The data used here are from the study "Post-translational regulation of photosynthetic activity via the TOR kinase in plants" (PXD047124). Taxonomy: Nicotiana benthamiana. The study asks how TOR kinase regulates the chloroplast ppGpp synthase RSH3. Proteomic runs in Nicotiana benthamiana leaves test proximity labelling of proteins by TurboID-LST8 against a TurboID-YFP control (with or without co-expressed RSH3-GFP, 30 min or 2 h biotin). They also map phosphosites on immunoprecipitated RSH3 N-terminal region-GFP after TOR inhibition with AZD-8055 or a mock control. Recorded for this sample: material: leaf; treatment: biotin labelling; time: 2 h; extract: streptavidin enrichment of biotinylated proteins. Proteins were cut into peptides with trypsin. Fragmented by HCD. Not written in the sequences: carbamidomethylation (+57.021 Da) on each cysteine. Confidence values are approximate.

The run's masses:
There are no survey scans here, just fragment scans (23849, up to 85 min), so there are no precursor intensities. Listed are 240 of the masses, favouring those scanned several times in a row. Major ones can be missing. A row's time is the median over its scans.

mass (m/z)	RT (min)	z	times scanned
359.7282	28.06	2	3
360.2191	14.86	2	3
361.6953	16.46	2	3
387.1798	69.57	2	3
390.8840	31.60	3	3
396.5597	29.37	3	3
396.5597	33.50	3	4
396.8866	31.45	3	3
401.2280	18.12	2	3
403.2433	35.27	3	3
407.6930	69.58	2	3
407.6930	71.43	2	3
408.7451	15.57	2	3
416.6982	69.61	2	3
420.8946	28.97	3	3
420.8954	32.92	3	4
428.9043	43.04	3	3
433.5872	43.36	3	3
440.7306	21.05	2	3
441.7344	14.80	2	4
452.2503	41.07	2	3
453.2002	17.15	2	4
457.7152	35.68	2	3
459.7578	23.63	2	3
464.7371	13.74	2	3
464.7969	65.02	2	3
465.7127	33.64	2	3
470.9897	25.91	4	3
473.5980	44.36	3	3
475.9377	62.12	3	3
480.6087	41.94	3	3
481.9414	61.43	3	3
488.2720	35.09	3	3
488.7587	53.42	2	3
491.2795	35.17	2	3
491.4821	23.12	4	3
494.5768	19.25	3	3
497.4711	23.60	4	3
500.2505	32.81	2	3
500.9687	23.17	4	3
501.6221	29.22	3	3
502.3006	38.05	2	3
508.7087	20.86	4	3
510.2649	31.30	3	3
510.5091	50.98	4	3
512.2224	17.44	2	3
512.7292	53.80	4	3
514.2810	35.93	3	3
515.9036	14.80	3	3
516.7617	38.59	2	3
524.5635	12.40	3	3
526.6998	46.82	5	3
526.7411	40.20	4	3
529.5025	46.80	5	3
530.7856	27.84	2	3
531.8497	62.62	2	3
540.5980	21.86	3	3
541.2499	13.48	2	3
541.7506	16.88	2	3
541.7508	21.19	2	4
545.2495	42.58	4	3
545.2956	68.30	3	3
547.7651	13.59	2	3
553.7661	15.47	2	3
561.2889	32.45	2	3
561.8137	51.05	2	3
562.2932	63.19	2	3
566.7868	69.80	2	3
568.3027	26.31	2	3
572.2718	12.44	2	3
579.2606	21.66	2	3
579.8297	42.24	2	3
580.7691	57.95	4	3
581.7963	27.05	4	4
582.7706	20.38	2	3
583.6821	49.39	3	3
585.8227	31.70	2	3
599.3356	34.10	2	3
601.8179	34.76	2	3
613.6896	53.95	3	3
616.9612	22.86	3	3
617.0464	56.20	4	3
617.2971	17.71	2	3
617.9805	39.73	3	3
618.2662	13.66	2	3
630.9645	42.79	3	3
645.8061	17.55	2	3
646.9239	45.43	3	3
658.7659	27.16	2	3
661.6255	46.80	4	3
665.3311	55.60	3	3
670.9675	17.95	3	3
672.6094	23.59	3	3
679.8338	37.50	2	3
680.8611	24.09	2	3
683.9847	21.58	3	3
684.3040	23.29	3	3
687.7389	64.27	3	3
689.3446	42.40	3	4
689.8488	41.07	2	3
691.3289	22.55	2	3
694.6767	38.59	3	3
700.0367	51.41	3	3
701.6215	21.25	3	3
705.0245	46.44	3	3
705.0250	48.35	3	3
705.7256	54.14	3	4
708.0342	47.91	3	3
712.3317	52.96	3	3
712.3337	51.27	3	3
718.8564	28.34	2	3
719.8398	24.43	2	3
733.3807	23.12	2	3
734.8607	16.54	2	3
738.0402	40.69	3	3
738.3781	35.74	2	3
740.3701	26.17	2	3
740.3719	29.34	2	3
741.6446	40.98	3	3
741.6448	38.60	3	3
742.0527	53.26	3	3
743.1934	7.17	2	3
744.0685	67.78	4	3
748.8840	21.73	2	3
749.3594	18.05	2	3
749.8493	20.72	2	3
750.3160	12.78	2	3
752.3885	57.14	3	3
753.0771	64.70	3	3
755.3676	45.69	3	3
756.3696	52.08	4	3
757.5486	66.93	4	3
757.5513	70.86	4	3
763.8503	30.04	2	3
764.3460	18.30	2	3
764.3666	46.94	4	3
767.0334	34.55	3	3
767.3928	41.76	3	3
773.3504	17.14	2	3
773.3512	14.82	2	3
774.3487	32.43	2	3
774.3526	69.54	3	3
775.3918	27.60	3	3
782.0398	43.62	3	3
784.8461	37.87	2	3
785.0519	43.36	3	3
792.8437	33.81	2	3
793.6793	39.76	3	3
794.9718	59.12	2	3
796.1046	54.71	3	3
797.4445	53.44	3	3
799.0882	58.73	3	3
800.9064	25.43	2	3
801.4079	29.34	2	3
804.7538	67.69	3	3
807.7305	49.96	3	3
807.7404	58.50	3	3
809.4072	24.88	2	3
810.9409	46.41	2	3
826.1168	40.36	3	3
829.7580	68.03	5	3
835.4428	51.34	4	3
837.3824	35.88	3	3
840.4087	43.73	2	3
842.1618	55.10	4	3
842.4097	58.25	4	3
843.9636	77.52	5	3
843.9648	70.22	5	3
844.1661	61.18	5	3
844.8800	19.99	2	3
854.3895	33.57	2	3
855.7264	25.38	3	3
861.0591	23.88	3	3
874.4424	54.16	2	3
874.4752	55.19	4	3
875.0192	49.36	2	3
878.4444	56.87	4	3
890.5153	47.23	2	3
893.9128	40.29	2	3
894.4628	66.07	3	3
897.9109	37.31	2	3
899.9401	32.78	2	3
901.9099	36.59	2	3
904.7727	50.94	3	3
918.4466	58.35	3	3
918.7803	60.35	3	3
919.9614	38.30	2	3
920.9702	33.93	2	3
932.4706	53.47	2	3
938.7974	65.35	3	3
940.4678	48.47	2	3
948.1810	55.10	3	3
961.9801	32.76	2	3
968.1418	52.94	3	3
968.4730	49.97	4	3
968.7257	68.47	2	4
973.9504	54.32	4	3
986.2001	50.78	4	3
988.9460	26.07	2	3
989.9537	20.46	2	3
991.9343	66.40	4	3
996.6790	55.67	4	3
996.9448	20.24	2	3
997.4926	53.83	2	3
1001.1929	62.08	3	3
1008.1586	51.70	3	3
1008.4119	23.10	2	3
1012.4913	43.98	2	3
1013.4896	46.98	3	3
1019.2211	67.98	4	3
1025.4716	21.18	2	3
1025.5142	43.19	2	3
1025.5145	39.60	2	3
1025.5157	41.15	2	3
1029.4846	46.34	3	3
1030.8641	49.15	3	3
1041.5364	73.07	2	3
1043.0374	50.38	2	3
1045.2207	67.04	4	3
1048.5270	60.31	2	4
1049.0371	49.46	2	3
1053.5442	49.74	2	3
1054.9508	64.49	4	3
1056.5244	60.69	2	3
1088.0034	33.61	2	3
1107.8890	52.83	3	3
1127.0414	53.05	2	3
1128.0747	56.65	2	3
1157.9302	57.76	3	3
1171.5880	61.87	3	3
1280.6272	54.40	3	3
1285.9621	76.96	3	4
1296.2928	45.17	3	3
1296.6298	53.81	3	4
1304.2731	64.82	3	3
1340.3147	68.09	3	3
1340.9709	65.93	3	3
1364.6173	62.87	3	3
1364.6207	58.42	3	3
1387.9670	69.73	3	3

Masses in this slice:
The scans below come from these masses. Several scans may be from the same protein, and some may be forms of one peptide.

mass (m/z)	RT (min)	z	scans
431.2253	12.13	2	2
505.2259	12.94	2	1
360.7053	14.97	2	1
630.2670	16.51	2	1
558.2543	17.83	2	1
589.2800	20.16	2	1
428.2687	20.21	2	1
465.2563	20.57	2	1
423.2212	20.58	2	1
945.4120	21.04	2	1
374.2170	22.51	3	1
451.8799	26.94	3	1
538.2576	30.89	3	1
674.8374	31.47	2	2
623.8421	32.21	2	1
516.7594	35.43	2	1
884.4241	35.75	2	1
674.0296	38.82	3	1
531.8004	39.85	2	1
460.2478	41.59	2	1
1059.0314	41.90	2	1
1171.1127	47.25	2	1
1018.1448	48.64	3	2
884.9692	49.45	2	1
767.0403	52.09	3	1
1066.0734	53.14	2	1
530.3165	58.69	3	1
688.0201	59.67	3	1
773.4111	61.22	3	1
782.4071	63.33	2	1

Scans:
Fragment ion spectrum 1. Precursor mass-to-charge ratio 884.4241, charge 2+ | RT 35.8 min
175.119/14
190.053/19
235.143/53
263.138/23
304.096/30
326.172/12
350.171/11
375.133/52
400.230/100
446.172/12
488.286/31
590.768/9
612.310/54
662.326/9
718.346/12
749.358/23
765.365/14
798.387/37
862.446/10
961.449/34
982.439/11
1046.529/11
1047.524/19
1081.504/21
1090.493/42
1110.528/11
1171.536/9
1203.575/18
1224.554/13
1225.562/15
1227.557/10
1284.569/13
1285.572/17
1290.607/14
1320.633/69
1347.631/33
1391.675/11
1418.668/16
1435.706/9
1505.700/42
Sequences that fit:
- YVSAGSIEYWPDPQR: very high
Protein: 2-methyl-6-phytyl-1,4-hydroquinone methyltransferase, chloroplastic-like (LOC104210164, A0A1U7UX01, Nicotiana sylvestris)
Fragment assignments: y1 at 175.119, a2 at 235.143, b2 at 263.138, b3 at 350.171, y3 at 400.230, y5 at 612.310, y6 at 798.387, y7 at 961.449, y8 at 1090.493, y9 at 1203.575, y10 at 1290.607, y11 at 1347.631, y12 at 1418.668, y13 at 1505.700

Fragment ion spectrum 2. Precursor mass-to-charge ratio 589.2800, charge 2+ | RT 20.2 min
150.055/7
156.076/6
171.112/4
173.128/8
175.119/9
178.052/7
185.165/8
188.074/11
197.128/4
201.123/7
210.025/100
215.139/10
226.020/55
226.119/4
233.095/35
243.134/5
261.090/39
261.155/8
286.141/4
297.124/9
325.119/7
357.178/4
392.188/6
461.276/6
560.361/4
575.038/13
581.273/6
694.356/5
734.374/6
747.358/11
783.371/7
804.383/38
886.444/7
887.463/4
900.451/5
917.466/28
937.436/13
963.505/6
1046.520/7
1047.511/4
Sequences that fit:
- MELGGNDSLNK: very high
Protein: Probable ADP-ribosylation factor GTPase-activating protein AGD6 (LOC107818571, A0A1S4CG53, Nicotiana tabacum)
Fragment assignments: a2 at 233.095, b2 at 261.090, y2 at 261.155, internal ELGG at 357.178, y4 at 461.276, y7 at 747.358, y8 at 804.383, y9 at 917.466

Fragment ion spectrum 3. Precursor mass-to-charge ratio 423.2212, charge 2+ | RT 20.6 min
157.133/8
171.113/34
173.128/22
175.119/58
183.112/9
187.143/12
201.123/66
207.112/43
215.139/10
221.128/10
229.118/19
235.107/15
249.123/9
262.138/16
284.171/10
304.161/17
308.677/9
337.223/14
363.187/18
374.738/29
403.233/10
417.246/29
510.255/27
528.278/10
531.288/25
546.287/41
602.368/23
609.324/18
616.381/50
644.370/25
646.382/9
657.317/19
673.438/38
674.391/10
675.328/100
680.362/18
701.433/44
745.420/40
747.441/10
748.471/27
Sequences that fit:
- GLEEIER: very high
Protein: Argininosuccinate lyase, chloroplastic-like (LOC104242916, A0A1U7XWD9, Nicotiana sylvestris)
Fragment assignments: b2 at 171.113, y1 at 175.119, y2 at 304.161, y3 at 417.246, y4-H2O at 528.278, y4 at 546.287, y5-H2O at 657.317, y5 at 675.328

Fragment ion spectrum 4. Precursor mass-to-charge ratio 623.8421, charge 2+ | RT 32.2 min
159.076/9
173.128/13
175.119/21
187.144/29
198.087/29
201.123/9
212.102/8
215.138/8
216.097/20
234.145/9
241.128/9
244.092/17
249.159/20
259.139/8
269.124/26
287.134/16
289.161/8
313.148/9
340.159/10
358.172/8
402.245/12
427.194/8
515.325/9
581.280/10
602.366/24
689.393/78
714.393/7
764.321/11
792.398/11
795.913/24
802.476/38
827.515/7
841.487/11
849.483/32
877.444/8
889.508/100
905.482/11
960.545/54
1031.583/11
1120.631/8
Sequences that fit:
- AGSAASLSSLLNR: very high
Protein: alpha-glucan, water dikinase (LOC104225269, A0A1U7W5M0, Nicotiana sylvestris)
Fragment assignments: internal SA at 159.076, internal SL-CO at 173.128, y1 at 175.119, b3-H2O at 198.087, internal SL at 201.123, b3 at 216.097, a4 at 259.139, b4-H2O at 269.124, b4 at 287.134, y2 at 289.161, b5-H2O at 340.159, b5 at 358.172, y3 at 402.245, b6-H2O at 427.194, y4 at 515.325, y5 at 602.366, y6 at 689.393, y7 at 802.476, y8 at 889.508, y9 at 960.545, y10 at 1031.583

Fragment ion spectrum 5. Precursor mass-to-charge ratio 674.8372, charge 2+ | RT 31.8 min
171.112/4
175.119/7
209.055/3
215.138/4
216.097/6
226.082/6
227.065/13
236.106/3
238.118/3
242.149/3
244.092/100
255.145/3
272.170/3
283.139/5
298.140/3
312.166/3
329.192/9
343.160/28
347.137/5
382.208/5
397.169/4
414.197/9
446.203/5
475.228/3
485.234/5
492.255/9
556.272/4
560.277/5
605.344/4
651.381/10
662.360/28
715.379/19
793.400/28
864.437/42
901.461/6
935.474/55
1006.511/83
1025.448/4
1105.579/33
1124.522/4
Sequences that fit:
- DQVAAAMGIYGPR: very high
Protein: Sedoheptulose-1,7-bisphosphatase, chloroplastic (LOC104226404, A0A1U7WHF7, Nicotiana sylvestris)
Fragment assignments: internal VA at 171.112, y1 at 175.119, a2 at 216.097, b2-H2O at 226.082, b2-NH3 at 227.065, internal VAA at 242.149, b2 at 244.092, y2-NH3 at 255.145, y2 at 272.170, y3-NH3 at 312.166, y3 at 329.192, b3 at 343.160, b4-NH3 at 397.169, b4 at 414.197, y4-NH3 at 475.228, b5 at 485.234, y4 at 492.255, b6 at 556.272, y5 at 605.344, y6 at 662.360, y7 at 793.400, y8 at 864.437, y9 at 935.474, y10 at 1006.511, y11 at 1105.579

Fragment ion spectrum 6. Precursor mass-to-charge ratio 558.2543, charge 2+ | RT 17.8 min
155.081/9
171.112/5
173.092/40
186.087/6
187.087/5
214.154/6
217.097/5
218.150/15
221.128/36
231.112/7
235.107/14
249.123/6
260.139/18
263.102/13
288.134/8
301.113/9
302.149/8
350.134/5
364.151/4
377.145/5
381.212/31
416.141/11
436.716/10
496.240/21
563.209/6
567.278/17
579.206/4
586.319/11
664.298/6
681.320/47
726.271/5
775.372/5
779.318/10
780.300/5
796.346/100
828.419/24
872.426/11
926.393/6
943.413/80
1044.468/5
Sequences that fit:
- ATFDNADYAK: very high
Protein: a variant or close relative of Sedoheptulose-1,7-bisphosphatase, chloroplastic (LOC104226404, A0A1U7WHF7, Nicotiana sylvestris)
Fragment assignments: b2-H2O at 155.081, b2 at 173.092, internal NA at 186.087, y2 at 218.150, internal TF-CO at 221.128, internal TF-H2O at 231.112, internal YA at 235.107, internal TF at 249.123, internal FD at 263.102, internal DNA at 301.113, b3-H2O at 302.149, internal ADY at 350.134, internal TFD at 364.151, internal FDN at 377.145, y3 at 381.212, internal DNAD at 416.141, y4 at 496.240, y5 at 567.278, y6-NH3 at 664.298, y6 at 681.320, y7-NH3 at 779.318, y7 at 796.346, y8-NH3 at 926.393, y8 at 943.413, y9 at 1044.468

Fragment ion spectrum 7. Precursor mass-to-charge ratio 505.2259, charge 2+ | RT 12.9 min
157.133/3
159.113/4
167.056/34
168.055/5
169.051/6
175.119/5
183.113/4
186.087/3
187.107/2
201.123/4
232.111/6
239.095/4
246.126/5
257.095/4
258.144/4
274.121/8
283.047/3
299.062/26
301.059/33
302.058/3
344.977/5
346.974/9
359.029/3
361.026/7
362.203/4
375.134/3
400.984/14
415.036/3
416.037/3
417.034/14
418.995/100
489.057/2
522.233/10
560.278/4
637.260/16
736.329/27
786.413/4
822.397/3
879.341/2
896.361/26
Sequences that fit:
- ICVDCSQK: very high
Protein: Probable ADP-ribosylation factor GTPase-activating protein AGD6 (LOC107818571, A0A1S4CG53, Nicotiana tabacum)
Fragment assignments: a2 at 246.126, y2-NH3 at 258.144, b2 at 274.121, y3 at 362.203, internal CVD at 375.134, y4 at 522.233, y5 at 637.260, y6 at 736.329, y7 at 896.361

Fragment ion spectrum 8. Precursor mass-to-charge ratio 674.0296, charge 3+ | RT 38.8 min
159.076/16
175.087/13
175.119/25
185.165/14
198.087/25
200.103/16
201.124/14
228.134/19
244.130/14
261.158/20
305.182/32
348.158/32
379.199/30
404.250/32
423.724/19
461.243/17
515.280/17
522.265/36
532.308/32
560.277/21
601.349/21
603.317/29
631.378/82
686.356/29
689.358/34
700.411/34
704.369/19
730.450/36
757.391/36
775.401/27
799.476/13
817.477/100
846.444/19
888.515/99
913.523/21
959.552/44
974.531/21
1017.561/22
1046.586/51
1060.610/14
Sequences that fit:
- LSMIATSAAQSAASVVQVGTK: very high
Protein: Probable ADP-ribosylation factor GTPase-activating protein AGD6 (LOC107818571, A0A1S4CG53, Nicotiana tabacum)
Fragment assignments: internal SA at 159.076, internal AQ at 200.103, b2 at 201.124, internal VQ at 228.134, y3 at 305.182, y4 at 404.250, y5-NH3 at 515.280, y5 at 532.308, y6 at 631.378, b7-H2O at 686.356, b7 at 704.369, y7 at 730.450, b8-H2O at 757.391, b8 at 775.401, y8-H2O at 799.476, y8 at 817.477, b9 at 846.444, y9 at 888.515, y10 at 959.552, y11 at 1046.586

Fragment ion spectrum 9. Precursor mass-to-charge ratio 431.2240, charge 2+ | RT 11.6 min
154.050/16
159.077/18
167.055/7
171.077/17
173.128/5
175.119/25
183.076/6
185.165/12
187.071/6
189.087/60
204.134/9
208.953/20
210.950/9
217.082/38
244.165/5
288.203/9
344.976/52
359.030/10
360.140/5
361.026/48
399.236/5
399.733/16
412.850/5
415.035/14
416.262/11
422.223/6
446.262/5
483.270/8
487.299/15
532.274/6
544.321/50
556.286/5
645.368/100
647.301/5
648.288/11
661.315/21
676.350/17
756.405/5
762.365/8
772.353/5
Sequences that fit:
- SETGAQIR: very high
Protein: KH domain-containing protein At4g18375 (LOC104215751, A0A1U7V720, Nicotiana sylvestris)
Fragment assignments: internal TG at 159.077, y1 at 175.119, a2 at 189.087, b2 at 217.082, y2 at 288.203, y3-NH3 at 399.236, y3 at 416.262, precursor-H2O²⁺ at 422.223, y4 at 487.299, y5 at 544.321, y6 at 645.368, y7-H2O at 756.405

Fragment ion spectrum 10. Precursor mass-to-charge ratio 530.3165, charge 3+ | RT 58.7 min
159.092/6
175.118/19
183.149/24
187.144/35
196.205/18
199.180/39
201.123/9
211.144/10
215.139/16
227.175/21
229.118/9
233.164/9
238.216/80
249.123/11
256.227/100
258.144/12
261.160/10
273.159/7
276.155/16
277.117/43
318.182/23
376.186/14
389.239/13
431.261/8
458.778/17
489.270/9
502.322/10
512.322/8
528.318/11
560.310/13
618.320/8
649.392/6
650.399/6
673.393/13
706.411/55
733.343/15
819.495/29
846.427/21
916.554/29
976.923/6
Sequences that fit:
- LLFEVAPLGFLIEK: very high
Protein: Sedoheptulose-1,7-bisphosphatase, chloroplastic (LOC104226404, A0A1U7WHF7, Nicotiana sylvestris)
Fragment assignments: a2 at 199.180, b2 at 227.175, y2-H2O at 258.144, y2 at 276.155, internal LGF at 318.182, internal FEV at 376.186, y3 at 389.239, internal LGFL at 431.261, y8²⁺ at 458.778, internal LFEV at 489.270, y4 at 502.322, internal PLGFL at 528.318, y5 at 649.392, b6 at 673.393, y6 at 706.411, y7 at 819.495, y8 at 916.554

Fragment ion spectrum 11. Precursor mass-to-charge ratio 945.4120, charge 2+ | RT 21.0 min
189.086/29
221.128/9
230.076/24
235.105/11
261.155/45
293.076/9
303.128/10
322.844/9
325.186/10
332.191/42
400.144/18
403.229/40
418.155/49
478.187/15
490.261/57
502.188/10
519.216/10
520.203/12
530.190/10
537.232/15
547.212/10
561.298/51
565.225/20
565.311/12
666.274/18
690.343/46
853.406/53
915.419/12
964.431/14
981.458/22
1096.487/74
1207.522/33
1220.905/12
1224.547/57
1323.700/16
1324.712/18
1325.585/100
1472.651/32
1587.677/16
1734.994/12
Sequences that fit:
- STNDFTQDQYEASAANK: very high
Protein: a variant or close relative of Probable ADP-ribosylation factor GTPase-activating protein AGD6 (LOC107818571, A0A1S4CG53, Nicotiana tabacum)
Fragment assignments: b2 at 189.086, internal ND at 230.076, y2 at 261.155, b3 at 303.128, y3 at 332.191, b4-H2O at 400.144, y4 at 403.229, b4 at 418.155, y5 at 490.261, a5 at 537.232, b5-H2O at 547.212, y6 at 561.298, b5 at 565.225, b6 at 666.274, y7 at 690.343, y8 at 853.406, y9-NH3 at 964.431, y9 at 981.458, y10 at 1096.487, y11-NH3 at 1207.522, y11 at 1224.547, y12 at 1325.585, y13 at 1472.651, y14 at 1587.677

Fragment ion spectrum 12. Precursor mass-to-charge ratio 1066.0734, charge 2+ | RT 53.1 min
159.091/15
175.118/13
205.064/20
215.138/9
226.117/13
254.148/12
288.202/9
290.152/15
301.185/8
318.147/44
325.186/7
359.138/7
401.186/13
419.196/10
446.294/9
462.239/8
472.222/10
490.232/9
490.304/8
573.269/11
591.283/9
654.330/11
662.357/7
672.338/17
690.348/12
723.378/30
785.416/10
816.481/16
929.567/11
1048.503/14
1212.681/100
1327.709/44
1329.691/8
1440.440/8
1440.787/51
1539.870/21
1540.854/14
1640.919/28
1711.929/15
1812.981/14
Sequences that fit:
- M[+15.9949]GITATVIDPADIGALESVLK with an M+1 precursor: very high
Protein: plant cystathionine gamma-synthase (LOC107771605, A0A1S3Y2Y7, Nicotiana tabacum)
Fragment assignments: b2 at 205.064, internal IT at 215.138, b3-CH4SO at 254.148, a3 at 290.152, b3 at 318.147, b4-H2O at 401.186, b4 at 419.196, y4 at 446.294, a5 at 462.239, b5-H2O at 472.222, b5 at 490.232, b6-H2O at 573.269, b6 at 591.283, a7 at 662.357, b7-H2O at 672.338, b7 at 690.348, b8-H2O at 785.416, y8 at 816.481, y9 at 929.567, y12 at 1212.681, y13 at 1327.709, y14 at 1440.787, y15 at 1539.870, y16 at 1640.919, y17 at 1711.929, y18 at 1812.981

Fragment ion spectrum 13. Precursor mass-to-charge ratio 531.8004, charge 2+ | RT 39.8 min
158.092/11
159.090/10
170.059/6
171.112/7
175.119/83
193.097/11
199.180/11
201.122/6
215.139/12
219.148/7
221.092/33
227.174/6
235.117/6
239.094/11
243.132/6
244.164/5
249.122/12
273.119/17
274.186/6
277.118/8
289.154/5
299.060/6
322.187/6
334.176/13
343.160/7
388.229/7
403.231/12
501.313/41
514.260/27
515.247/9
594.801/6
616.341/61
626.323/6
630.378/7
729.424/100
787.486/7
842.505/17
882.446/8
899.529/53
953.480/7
Sequences that fit:
- YGILDNLVR: very high
Protein: plant cystathionine gamma-synthase (LOC107771605, A0A1S3Y2Y7, Nicotiana tabacum)
Fragment assignments: y1-NH3 at 158.092, internal GI at 171.112, y1 at 175.119, a2 at 193.097, internal IL-CO at 199.180, b2 at 221.092, internal IL at 227.174, y2 at 274.186, b3 at 334.176, internal LDN at 343.160, y4 at 501.313, y5 at 616.341, y6 at 729.424, y7 at 842.505, y8 at 899.529

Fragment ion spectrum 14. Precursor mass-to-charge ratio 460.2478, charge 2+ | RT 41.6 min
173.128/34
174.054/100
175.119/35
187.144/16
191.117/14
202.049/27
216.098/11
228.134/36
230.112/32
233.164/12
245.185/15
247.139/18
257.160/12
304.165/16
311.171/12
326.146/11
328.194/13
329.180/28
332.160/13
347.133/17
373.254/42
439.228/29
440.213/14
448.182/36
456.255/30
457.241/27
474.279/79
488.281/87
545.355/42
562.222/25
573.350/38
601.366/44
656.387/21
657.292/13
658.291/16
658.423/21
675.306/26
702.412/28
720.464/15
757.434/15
Sequences that fit: unknown
Some peaks fit a peptide that may have been co-isolated: RLFGVTTLDVVR (3+, m/z 459.27): y1 at 175.119, y3 at 373.254, b4 at 474.279, y4 at 488.281, b5 at 573.350, y5 at 601.366, y6 at 702.412

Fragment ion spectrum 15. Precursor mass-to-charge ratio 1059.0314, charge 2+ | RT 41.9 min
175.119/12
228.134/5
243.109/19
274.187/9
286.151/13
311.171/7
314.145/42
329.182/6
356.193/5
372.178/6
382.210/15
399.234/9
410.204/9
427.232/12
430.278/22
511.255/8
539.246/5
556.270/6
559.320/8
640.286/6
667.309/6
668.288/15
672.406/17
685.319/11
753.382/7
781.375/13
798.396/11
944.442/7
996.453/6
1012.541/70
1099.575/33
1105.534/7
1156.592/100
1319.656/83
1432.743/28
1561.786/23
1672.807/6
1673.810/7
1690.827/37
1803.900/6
Sequences that fit:
- AGNAIEELYGSPQDIEGVVR: very high
Protein: alpha-glucan, water dikinase (LOC104225269, A0A1U7W5M0, Nicotiana sylvestris)
Fragment assignments: y1 at 175.119, b3 at 243.109, y2 at 274.187, a4 at 286.151, b4 at 314.145, internal GNAI at 356.193, internal IEE at 372.178, a5 at 399.234, b5-NH3 at 410.204, b5 at 427.232, y4 at 430.278, b6-NH3 at 539.246, b6 at 556.270, y5 at 559.320, b7-H2O at 667.309, b7-NH3 at 668.288, y6 at 672.406, b7 at 685.319, b8-NH3 at 781.375, b8 at 798.396, b9-NH3 at 944.442, y9 at 1012.541, y10 at 1099.575, y11 at 1156.592, y12 at 1319.656, y13 at 1432.743, y14 at 1561.786, y15-H2O at 1672.807, y15-NH3 at 1673.810, y15 at 1690.827, y16 at 1803.900

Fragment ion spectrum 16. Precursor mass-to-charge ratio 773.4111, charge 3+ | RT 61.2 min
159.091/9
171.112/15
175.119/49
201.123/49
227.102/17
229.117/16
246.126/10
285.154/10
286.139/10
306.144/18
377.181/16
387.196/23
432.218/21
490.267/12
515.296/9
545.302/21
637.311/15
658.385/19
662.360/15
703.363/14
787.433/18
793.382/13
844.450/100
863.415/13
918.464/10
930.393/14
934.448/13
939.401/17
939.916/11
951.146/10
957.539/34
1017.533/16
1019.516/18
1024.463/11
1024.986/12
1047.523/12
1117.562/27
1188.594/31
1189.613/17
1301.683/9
Sequences that fit:
- AAYALSQGVGVIACIGELLQER: very high
Protein: Triosephosphate isomerase, chloroplastic-like (LOC104235952, A0A1U7XMB3, Nicotiana sylvestris)
Fragment assignments: internal IG at 171.112, y1 at 175.119, internal LS at 201.123, internal QGV at 285.154, b3 at 306.144, b4 at 377.181, y3 at 432.218, b5 at 490.267, y4 at 545.302, y5 at 658.385, y6 at 787.433, y7 at 844.450, b10 at 918.464, y8 at 957.539, b11 at 1017.533, y9 at 1117.562, y10 at 1188.594, y11 at 1301.683

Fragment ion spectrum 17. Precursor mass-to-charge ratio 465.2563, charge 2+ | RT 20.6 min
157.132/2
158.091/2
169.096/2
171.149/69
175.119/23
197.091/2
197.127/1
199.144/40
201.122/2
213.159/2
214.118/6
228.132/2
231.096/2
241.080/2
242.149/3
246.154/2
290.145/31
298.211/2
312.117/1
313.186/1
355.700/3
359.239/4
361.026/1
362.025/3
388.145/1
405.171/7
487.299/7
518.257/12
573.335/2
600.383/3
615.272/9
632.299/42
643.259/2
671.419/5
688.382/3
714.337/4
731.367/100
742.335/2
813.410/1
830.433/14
Sequences that fit:
- VVVNLDDR: very high
Protein: Sedoheptulose-1,7-bisphosphatase, chloroplastic (LOC104226404, A0A1U7WHF7, Nicotiana sylvestris)
Fragment assignments: y1-NH3 at 158.091, a2 at 171.149, y1 at 175.119, b2 at 199.144, internal VN at 214.118, internal NL at 228.132, y2 at 290.145, b3 at 298.211, internal VVN at 313.186, y3-NH3 at 388.145, y3 at 405.171, y4 at 518.257, y5-NH3 at 615.272, y5 at 632.299, y6-NH3 at 714.337, y6 at 731.367, y7-NH3 at 813.410, y7 at 830.433

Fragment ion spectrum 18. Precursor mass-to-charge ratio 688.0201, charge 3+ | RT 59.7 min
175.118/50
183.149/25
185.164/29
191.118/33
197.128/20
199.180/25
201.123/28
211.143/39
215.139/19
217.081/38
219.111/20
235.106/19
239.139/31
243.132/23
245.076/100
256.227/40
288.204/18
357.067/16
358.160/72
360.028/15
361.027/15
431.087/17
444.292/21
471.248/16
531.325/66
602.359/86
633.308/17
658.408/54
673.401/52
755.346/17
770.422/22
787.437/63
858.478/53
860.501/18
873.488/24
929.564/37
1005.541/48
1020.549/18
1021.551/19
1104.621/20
Sequences that fit:
- DELLETAGEVFANAASGVLR: very high
Protein: Probable quinone oxidoreductase (LOC104218370, A0A1U7VXP2, Nicotiana sylvestris)
Fragment assignments: y1 at 175.118, internal FA-CO at 191.118, internal EL-CO at 215.139, a2 at 217.081, internal FA at 219.111, internal EL at 243.132, b2 at 245.076, y2 at 288.204, b3 at 358.160, y4 at 444.292, b4 at 471.248, y5 at 531.325, y6 at 602.359, y7 at 673.401, y8-NH3 at 770.422, y8 at 787.437, y9 at 858.478, y10 at 1005.541, y11 at 1104.621

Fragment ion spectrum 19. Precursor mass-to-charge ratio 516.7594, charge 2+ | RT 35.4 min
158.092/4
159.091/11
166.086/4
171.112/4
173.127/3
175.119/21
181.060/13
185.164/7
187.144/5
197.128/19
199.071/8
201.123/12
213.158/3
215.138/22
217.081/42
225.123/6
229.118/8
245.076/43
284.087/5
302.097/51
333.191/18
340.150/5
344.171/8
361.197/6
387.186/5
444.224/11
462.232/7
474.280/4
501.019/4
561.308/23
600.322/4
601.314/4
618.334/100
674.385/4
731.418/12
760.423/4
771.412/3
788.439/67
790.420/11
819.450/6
Sequences that fit:
- DEGLGSLWR: moderate
Fragment assignments: y1-NH3 at 158.092, immonium W at 159.091, internal GL at 171.112, internal SL-CO at 173.127, y1 at 175.119, internal SL at 201.123, a2 at 217.081, b2 at 245.076, b3-H2O at 284.087, b3 at 302.097, y2-NH3 at 344.171, y2 at 361.197, internal GSLW at 444.224, y3 at 474.280, y4 at 561.308, y5-H2O at 600.322, y5-NH3 at 601.314, y5 at 618.334, y6 at 731.418, y7-NH3 at 771.412, y7 at 788.439

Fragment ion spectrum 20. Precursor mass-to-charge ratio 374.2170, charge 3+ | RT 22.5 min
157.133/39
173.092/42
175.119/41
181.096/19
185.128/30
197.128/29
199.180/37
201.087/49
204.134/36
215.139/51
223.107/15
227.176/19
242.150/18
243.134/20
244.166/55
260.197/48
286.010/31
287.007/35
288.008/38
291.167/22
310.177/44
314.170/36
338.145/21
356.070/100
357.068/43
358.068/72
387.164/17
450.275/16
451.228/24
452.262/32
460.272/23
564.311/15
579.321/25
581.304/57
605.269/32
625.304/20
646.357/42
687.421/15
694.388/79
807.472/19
Sequences that fit:
- IAEILEAHPK: very high
Protein: plant cystathionine gamma-synthase (LOC107771605, A0A1S3Y2Y7, Nicotiana tabacum)
Fragment assignments: a2 at 157.133, b2 at 185.128, y2 at 244.166, b3 at 314.170, internal EAH at 338.145, internal LEAH at 451.228, y4 at 452.262, y5 at 581.304, y6 at 694.388, y7 at 807.472

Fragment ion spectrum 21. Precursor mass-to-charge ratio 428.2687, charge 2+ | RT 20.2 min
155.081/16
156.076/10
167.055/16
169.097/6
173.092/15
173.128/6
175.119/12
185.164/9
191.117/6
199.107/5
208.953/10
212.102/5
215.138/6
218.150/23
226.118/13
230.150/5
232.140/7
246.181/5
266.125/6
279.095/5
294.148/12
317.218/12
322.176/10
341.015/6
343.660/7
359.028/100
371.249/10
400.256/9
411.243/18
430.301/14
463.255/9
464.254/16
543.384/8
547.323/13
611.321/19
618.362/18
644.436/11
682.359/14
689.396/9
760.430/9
Sequences that fit:
- NPTILVAK: very high
Protein: alpha-glucan, water dikinase (LOC104225269, A0A1U7W5M0, Nicotiana sylvestris)
Fragment assignments: b2 at 212.102, y2 at 218.150, y3 at 317.218, y7²⁺ at 371.249, y4 at 430.301, y5 at 543.384, y6 at 644.436

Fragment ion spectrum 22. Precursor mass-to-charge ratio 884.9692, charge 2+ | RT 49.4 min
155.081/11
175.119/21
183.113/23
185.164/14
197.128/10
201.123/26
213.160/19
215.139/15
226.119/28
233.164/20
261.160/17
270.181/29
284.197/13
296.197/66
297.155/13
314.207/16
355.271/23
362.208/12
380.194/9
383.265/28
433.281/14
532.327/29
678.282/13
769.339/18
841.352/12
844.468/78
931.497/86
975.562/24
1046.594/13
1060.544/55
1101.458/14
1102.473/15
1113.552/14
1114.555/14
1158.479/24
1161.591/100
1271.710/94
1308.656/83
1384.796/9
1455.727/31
Sequences that fit:
- VTLFFTESPTNPFLR: very high
Protein: plant cystathionine gamma-synthase (LOC107771605, A0A1S3Y2Y7, Nicotiana tabacum)
Fragment assignments: y1 at 175.119, b2-H2O at 183.113, internal TL-H2O at 197.128, b2 at 201.123, internal TL at 215.139, internal LF-CO at 233.164, internal LF at 261.160, b3-H2O at 296.197, b3 at 314.207, internal TLF at 362.208, y4 at 532.327, y7 at 844.468, y8 at 931.497, y9 at 1060.544, y10 at 1161.591, y11 at 1308.656, y12 at 1455.727

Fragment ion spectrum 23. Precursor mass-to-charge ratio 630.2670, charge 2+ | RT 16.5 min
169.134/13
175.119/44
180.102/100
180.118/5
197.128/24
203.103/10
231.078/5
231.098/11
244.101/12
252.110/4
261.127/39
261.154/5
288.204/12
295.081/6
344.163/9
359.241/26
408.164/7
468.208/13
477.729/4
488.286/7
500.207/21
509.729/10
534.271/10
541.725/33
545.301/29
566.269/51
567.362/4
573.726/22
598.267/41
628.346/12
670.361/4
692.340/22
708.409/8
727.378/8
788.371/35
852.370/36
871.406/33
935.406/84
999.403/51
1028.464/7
Sequences that fit:
- LMM[+31.9898]CM[+15.9949]GEAIR: moderate
- LM[+31.9898]MCM[+15.9949]GEAIR: very low
Localization is not certain.
Protein: Sedoheptulose-1,7-bisphosphatase, chloroplastic (LOC104226404, A0A1U7WHF7, Nicotiana sylvestris)
Fragment assignments (first sequence): y1 at 175.119, y2 at 288.204, y3 at 359.241, b3 at 408.164, y4 at 488.286, y9-CH4SO²⁺ at 541.725, y5 at 545.301, y9²⁺ at 573.726, precursor-CH4SO²⁺ at 598.267, y6-CH4SO at 628.346, y6 at 692.340, y7-CH4SO at 788.371, y7 at 852.370

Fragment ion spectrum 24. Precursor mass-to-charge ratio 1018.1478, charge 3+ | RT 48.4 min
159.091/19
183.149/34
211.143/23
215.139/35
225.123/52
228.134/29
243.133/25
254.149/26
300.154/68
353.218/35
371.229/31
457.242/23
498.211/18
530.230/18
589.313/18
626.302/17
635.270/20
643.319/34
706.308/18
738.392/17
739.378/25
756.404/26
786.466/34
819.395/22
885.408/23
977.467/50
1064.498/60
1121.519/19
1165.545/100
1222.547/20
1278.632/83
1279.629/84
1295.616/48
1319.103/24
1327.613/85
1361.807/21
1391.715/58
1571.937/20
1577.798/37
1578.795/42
Sequences that fit: no peptide assigned
Some peaks fit a peptide that may have been co-isolated: INTQWLLTSGTTEANAWK (2+, m/z 1017.52): b2 at 228.134, b4 at 457.242, y5 at 589.313, b5 at 643.319, b6 at 756.404, y7 at 819.395, y9 at 977.467, y10 at 1064.498, y11 at 1165.545, y12 at 1278.632, y13 at 1391.715, y14 at 1577.798

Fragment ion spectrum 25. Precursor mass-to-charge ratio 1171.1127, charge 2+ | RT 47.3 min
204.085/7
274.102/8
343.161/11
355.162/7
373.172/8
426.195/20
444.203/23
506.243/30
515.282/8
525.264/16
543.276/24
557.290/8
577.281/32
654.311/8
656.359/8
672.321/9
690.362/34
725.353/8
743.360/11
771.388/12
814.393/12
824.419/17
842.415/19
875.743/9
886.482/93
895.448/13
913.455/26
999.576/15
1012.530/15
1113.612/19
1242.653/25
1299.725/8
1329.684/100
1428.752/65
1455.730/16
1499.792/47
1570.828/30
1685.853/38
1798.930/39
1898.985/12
Sequences that fit:
- AVGDTVLDAAVSENLPVLATEEK: very high
Protein: UPF0603 protein At1g54780, chloroplastic (LOC104223792, A0A1U7W4S0, Nicotiana sylvestris)
Fragment assignments: internal GDT at 274.102, b4 at 343.161, internal VGDT at 373.172, b5-H2O at 426.195, b5 at 444.203, y4 at 506.243, a6 at 515.282, b6-H2O at 525.264, b6 at 543.276, y5 at 577.281, b7 at 656.359, y6 at 690.362, b8 at 771.388, b9-H2O at 824.419, b9 at 842.415, y8 at 886.482, b10-H2O at 895.448, b10 at 913.455, y9 at 999.576, b11 at 1012.530, y10 at 1113.612, y11 at 1242.653, y12 at 1329.684, y13 at 1428.752, b15 at 1455.730, y14 at 1499.792, y15 at 1570.828, y16 at 1685.853, y17 at 1798.930

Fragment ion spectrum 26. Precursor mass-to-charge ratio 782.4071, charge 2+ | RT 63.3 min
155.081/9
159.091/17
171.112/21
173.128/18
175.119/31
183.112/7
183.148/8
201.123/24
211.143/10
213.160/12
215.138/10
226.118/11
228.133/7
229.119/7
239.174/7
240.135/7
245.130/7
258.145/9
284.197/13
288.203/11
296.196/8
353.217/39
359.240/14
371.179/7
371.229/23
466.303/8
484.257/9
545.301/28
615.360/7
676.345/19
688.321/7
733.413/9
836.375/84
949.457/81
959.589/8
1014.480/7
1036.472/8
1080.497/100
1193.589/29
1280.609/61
Sequences that fit:
- GLISLMLCMGEALR: very high
Protein: a variant or close relative of Sedoheptulose-1,7-bisphosphatase, chloroplastic (LOC104226404, A0A1U7WHF7, Nicotiana sylvestris)
Fragment assignments: b2 at 171.112, internal IS-CO at 173.128, y1 at 175.119, internal IS-H2O at 183.112, internal IS at 201.123, internal LM at 245.130, b3 at 284.197, y2 at 288.203, b4-H2O at 353.217, y3 at 359.240, b4 at 371.229, b5-H2O at 466.303, y5 at 545.301, b6 at 615.360, y6 at 676.345, y7 at 836.375, y8 at 949.457, y9 at 1080.497, y10 at 1193.589, y11 at 1280.609

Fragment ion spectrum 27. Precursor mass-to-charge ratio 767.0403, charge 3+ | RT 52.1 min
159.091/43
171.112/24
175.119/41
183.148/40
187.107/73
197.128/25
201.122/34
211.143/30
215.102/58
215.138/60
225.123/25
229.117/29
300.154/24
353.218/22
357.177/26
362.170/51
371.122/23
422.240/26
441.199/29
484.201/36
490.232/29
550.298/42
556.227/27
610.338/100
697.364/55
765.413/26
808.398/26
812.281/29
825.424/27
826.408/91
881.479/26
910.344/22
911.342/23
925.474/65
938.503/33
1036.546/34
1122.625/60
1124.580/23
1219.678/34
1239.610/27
Sequences that fit:
- LESDVDVVVAPPFLYIDQVK and an iron(III) ion in place of three protons (+52.911 Da), position not fixed by the fragments: low
Protein: Triosephosphate isomerase, chloroplastic-like (LOC104235952, A0A1U7XMB3, Nicotiana sylvestris), if the peptide is right
Fragment assignments: a2 at 215.138, b2-H2O at 225.123, internal IDQ at 357.177, y10²⁺ at 610.338, y6 at 765.413, b8 at 910.344, b8 isotope at 911.342, y9 at 1122.625, y10 at 1219.678

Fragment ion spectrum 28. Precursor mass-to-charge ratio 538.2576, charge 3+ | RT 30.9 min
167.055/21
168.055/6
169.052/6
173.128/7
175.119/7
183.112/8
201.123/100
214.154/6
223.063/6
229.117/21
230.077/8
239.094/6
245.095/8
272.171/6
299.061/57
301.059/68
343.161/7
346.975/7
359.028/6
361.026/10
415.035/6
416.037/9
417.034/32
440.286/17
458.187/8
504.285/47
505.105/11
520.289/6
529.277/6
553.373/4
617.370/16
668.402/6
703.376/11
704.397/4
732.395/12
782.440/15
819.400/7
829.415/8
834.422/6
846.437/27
Sequences that fit: no reliable match
Some peaks fit a peptide that may have been co-isolated: DLNDLPM[+15.9949]LK (2+, m/z 537.78): b2 at 229.117, b3 at 343.161, b4 at 458.187, y4 at 504.285, y5 at 617.370, y6 at 732.395, y7 at 846.437

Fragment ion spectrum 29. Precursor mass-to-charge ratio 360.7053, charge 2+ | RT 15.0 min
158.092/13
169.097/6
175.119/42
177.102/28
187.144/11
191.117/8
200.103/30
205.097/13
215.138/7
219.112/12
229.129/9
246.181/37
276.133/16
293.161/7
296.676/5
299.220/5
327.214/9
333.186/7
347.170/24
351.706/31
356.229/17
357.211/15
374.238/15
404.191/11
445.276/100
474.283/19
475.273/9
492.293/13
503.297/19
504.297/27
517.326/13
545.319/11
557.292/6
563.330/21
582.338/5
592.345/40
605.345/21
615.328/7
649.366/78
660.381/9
Sequences that fit:
- AGFAQVK: very high
Protein: 2-methyl-6-phytyl-1,4-hydroquinone methyltransferase, chloroplastic-like (LOC104210164, A0A1U7UX01, Nicotiana sylvestris)
Fragment assignments: internal GF-CO at 177.102, internal FA-CO at 191.117, internal AQ at 200.103, internal GF at 205.097, internal FA at 219.112, y2 at 246.181, b3 at 276.133, y5²⁺ at 296.676, b4 at 347.170, y3-H2O at 356.229, y3-NH3 at 357.211, y3 at 374.238, internal GFAQ at 404.191, y4 at 445.276, y5 at 592.345, y6 at 649.366

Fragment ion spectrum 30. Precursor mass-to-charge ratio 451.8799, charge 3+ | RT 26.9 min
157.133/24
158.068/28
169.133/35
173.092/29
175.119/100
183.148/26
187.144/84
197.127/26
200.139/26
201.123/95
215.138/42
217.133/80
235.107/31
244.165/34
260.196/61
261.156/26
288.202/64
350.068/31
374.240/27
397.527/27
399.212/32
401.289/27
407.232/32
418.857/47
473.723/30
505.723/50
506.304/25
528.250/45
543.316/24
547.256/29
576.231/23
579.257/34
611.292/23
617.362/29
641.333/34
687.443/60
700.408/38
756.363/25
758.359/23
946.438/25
Sequences that fit:
- VPFSTFM[+15.9949]EHSR: very high
Protein: 3-ketoacyl-CoA synthase (LOC104234356, A0A1U7X232, Nicotiana sylvestris)
Fragment assignments: a2 at 169.133, y1 at 175.119, b2 at 197.127, y3 at 399.212, y10³⁺ at 418.857, y8-CH4SO²⁺ at 473.723, y8²⁺ at 505.723, y4 at 528.250, y9-CH4SO²⁺ at 547.256, y9²⁺ at 579.257, y5-CH4SO at 611.292, y6-CH4SO at 758.359, y8-CH4SO at 946.438

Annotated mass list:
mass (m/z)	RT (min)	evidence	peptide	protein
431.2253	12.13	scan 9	SETGAQIR	KH domain-containing protein At4g18375 (A0A1U7V720)
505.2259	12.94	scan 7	ICVDCSQK	Probable ADP-ribosylation factor GTPase-activating protein AGD6 (A0A1S4CG53)
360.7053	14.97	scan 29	AGFAQVK	2-methyl-6-phytyl-1,4-hydroquinone methyltransferase, chloroplastic-like (A0A1U7UX01)
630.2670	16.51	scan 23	LMM[+31.9898]CM[+15.9949]GEAIR (site uncertain)	Sedoheptulose-1,7-bisphosphatase, chloroplastic (A0A1U7WHF7)
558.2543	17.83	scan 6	ATFDNADYAK	a variant or close relative of Sedoheptulose-1,7-bisphosphatase, chloroplastic (A0A1U7WHF7)
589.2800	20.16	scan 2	MELGGNDSLNK	Probable ADP-ribosylation factor GTPase-activating protein AGD6 (A0A1S4CG53)
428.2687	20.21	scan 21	NPTILVAK	alpha-glucan, water dikinase (A0A1U7W5M0)
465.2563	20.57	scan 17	VVVNLDDR	Sedoheptulose-1,7-bisphosphatase, chloroplastic (A0A1U7WHF7)
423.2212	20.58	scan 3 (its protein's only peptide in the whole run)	GLEEIER	Argininosuccinate lyase, chloroplastic-like (A0A1U7XWD9) (rests on one peptide)
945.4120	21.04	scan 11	STNDFTQDQYEASAANK	a variant or close relative of Probable ADP-ribosylation factor GTPase-activating protein AGD6 (A0A1S4CG53)
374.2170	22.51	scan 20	IAEILEAHPK	plant cystathionine gamma-synthase (A0A1S3Y2Y7)
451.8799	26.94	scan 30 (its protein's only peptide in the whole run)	VPFSTFM[+15.9949]EHSR	3-ketoacyl-CoA synthase (A0A1U7X232) (rests on one peptide)
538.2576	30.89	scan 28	unknown	-
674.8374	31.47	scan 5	DQVAAAMGIYGPR	Sedoheptulose-1,7-bisphosphatase, chloroplastic (A0A1U7WHF7)
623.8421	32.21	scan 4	AGSAASLSSLLNR	alpha-glucan, water dikinase (A0A1U7W5M0)
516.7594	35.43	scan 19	DEGLGSLWR (uncertain)	-
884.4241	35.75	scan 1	YVSAGSIEYWPDPQR	2-methyl-6-phytyl-1,4-hydroquinone methyltransferase, chloroplastic-like (A0A1U7UX01)
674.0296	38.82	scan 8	LSMIATSAAQSAASVVQVGTK	Probable ADP-ribosylation factor GTPase-activating protein AGD6 (A0A1S4CG53)
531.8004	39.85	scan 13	YGILDNLVR	plant cystathionine gamma-synthase (A0A1S3Y2Y7)
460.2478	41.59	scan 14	unknown	-
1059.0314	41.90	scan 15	AGNAIEELYGSPQDIEGVVR	alpha-glucan, water dikinase (A0A1U7W5M0)
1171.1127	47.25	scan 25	AVGDTVLDAAVSENLPVLATEEK	UPF0603 protein At1g54780, chloroplastic (A0A1U7W4S0)
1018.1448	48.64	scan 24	unknown	-
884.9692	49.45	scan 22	VTLFFTESPTNPFLR	plant cystathionine gamma-synthase (A0A1S3Y2Y7)
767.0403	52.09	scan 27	LESDVDVVVAPPFLYIDQVK with an iron(III) ion in place of three protons (+52.911 Da) (unlocalised) (only a guess)	Triosephosphate isomerase, chloroplastic-like (A0A1U7XMB3), if the peptide is right
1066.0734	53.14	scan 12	M[+15.9949]GITATVIDPADIGALESVLK with an M+1 precursor	plant cystathionine gamma-synthase (A0A1S3Y2Y7)
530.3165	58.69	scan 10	LLFEVAPLGFLIEK	Sedoheptulose-1,7-bisphosphatase, chloroplastic (A0A1U7WHF7)
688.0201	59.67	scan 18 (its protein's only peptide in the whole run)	DELLETAGEVFANAASGVLR	Probable quinone oxidoreductase (A0A1U7VXP2) (rests on one peptide)
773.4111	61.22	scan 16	AAYALSQGVGVIACIGELLQER	Triosephosphate isomerase, chloroplastic-like (A0A1U7XMB3)
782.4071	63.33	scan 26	GLISLMLCMGEALR	a variant or close relative of Sedoheptulose-1,7-bisphosphatase, chloroplastic (A0A1U7WHF7)

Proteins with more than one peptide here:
- Scans 1 and 29: 2 peptides of 2-methyl-6-phytyl-1,4-hydroquinone methyltransferase, chloroplastic-like (LOC104210164, A0A1U7UX01, Nicotiana sylvestris). These scans cover residues 177-191 and 242-248 of its 335 residues.
- Scans 2, 7, 8 and 11: 4 peptides of Probable ADP-ribosylation factor GTPase-activating protein AGD6 (LOC107818571, A0A1S4CG53, Nicotiana tabacum) or of its close relatives.
- Scans 4, 15 and 21: 3 peptides of alpha-glucan, water dikinase (LOC104225269, A0A1U7W5M0, Nicotiana sylvestris). These scans cover residues 1014-1026, 1068-1075 and 1464-1483 of its 1496 residues.
- Scans 5, 6, 10, 17, 23 and 26: 6 peptides of Sedoheptulose-1,7-bisphosphatase, chloroplastic (LOC104226404, A0A1U7WHF7, Nicotiana sylvestris) or of its close relatives.
- Scans 12, 13, 20 and 22: 4 peptides of plant cystathionine gamma-synthase (LOC107771605, A0A1S3Y2Y7, Nicotiana tabacum). These scans cover residues 285-305, 309-323, 432-441 and 523-531 of its 553 residues.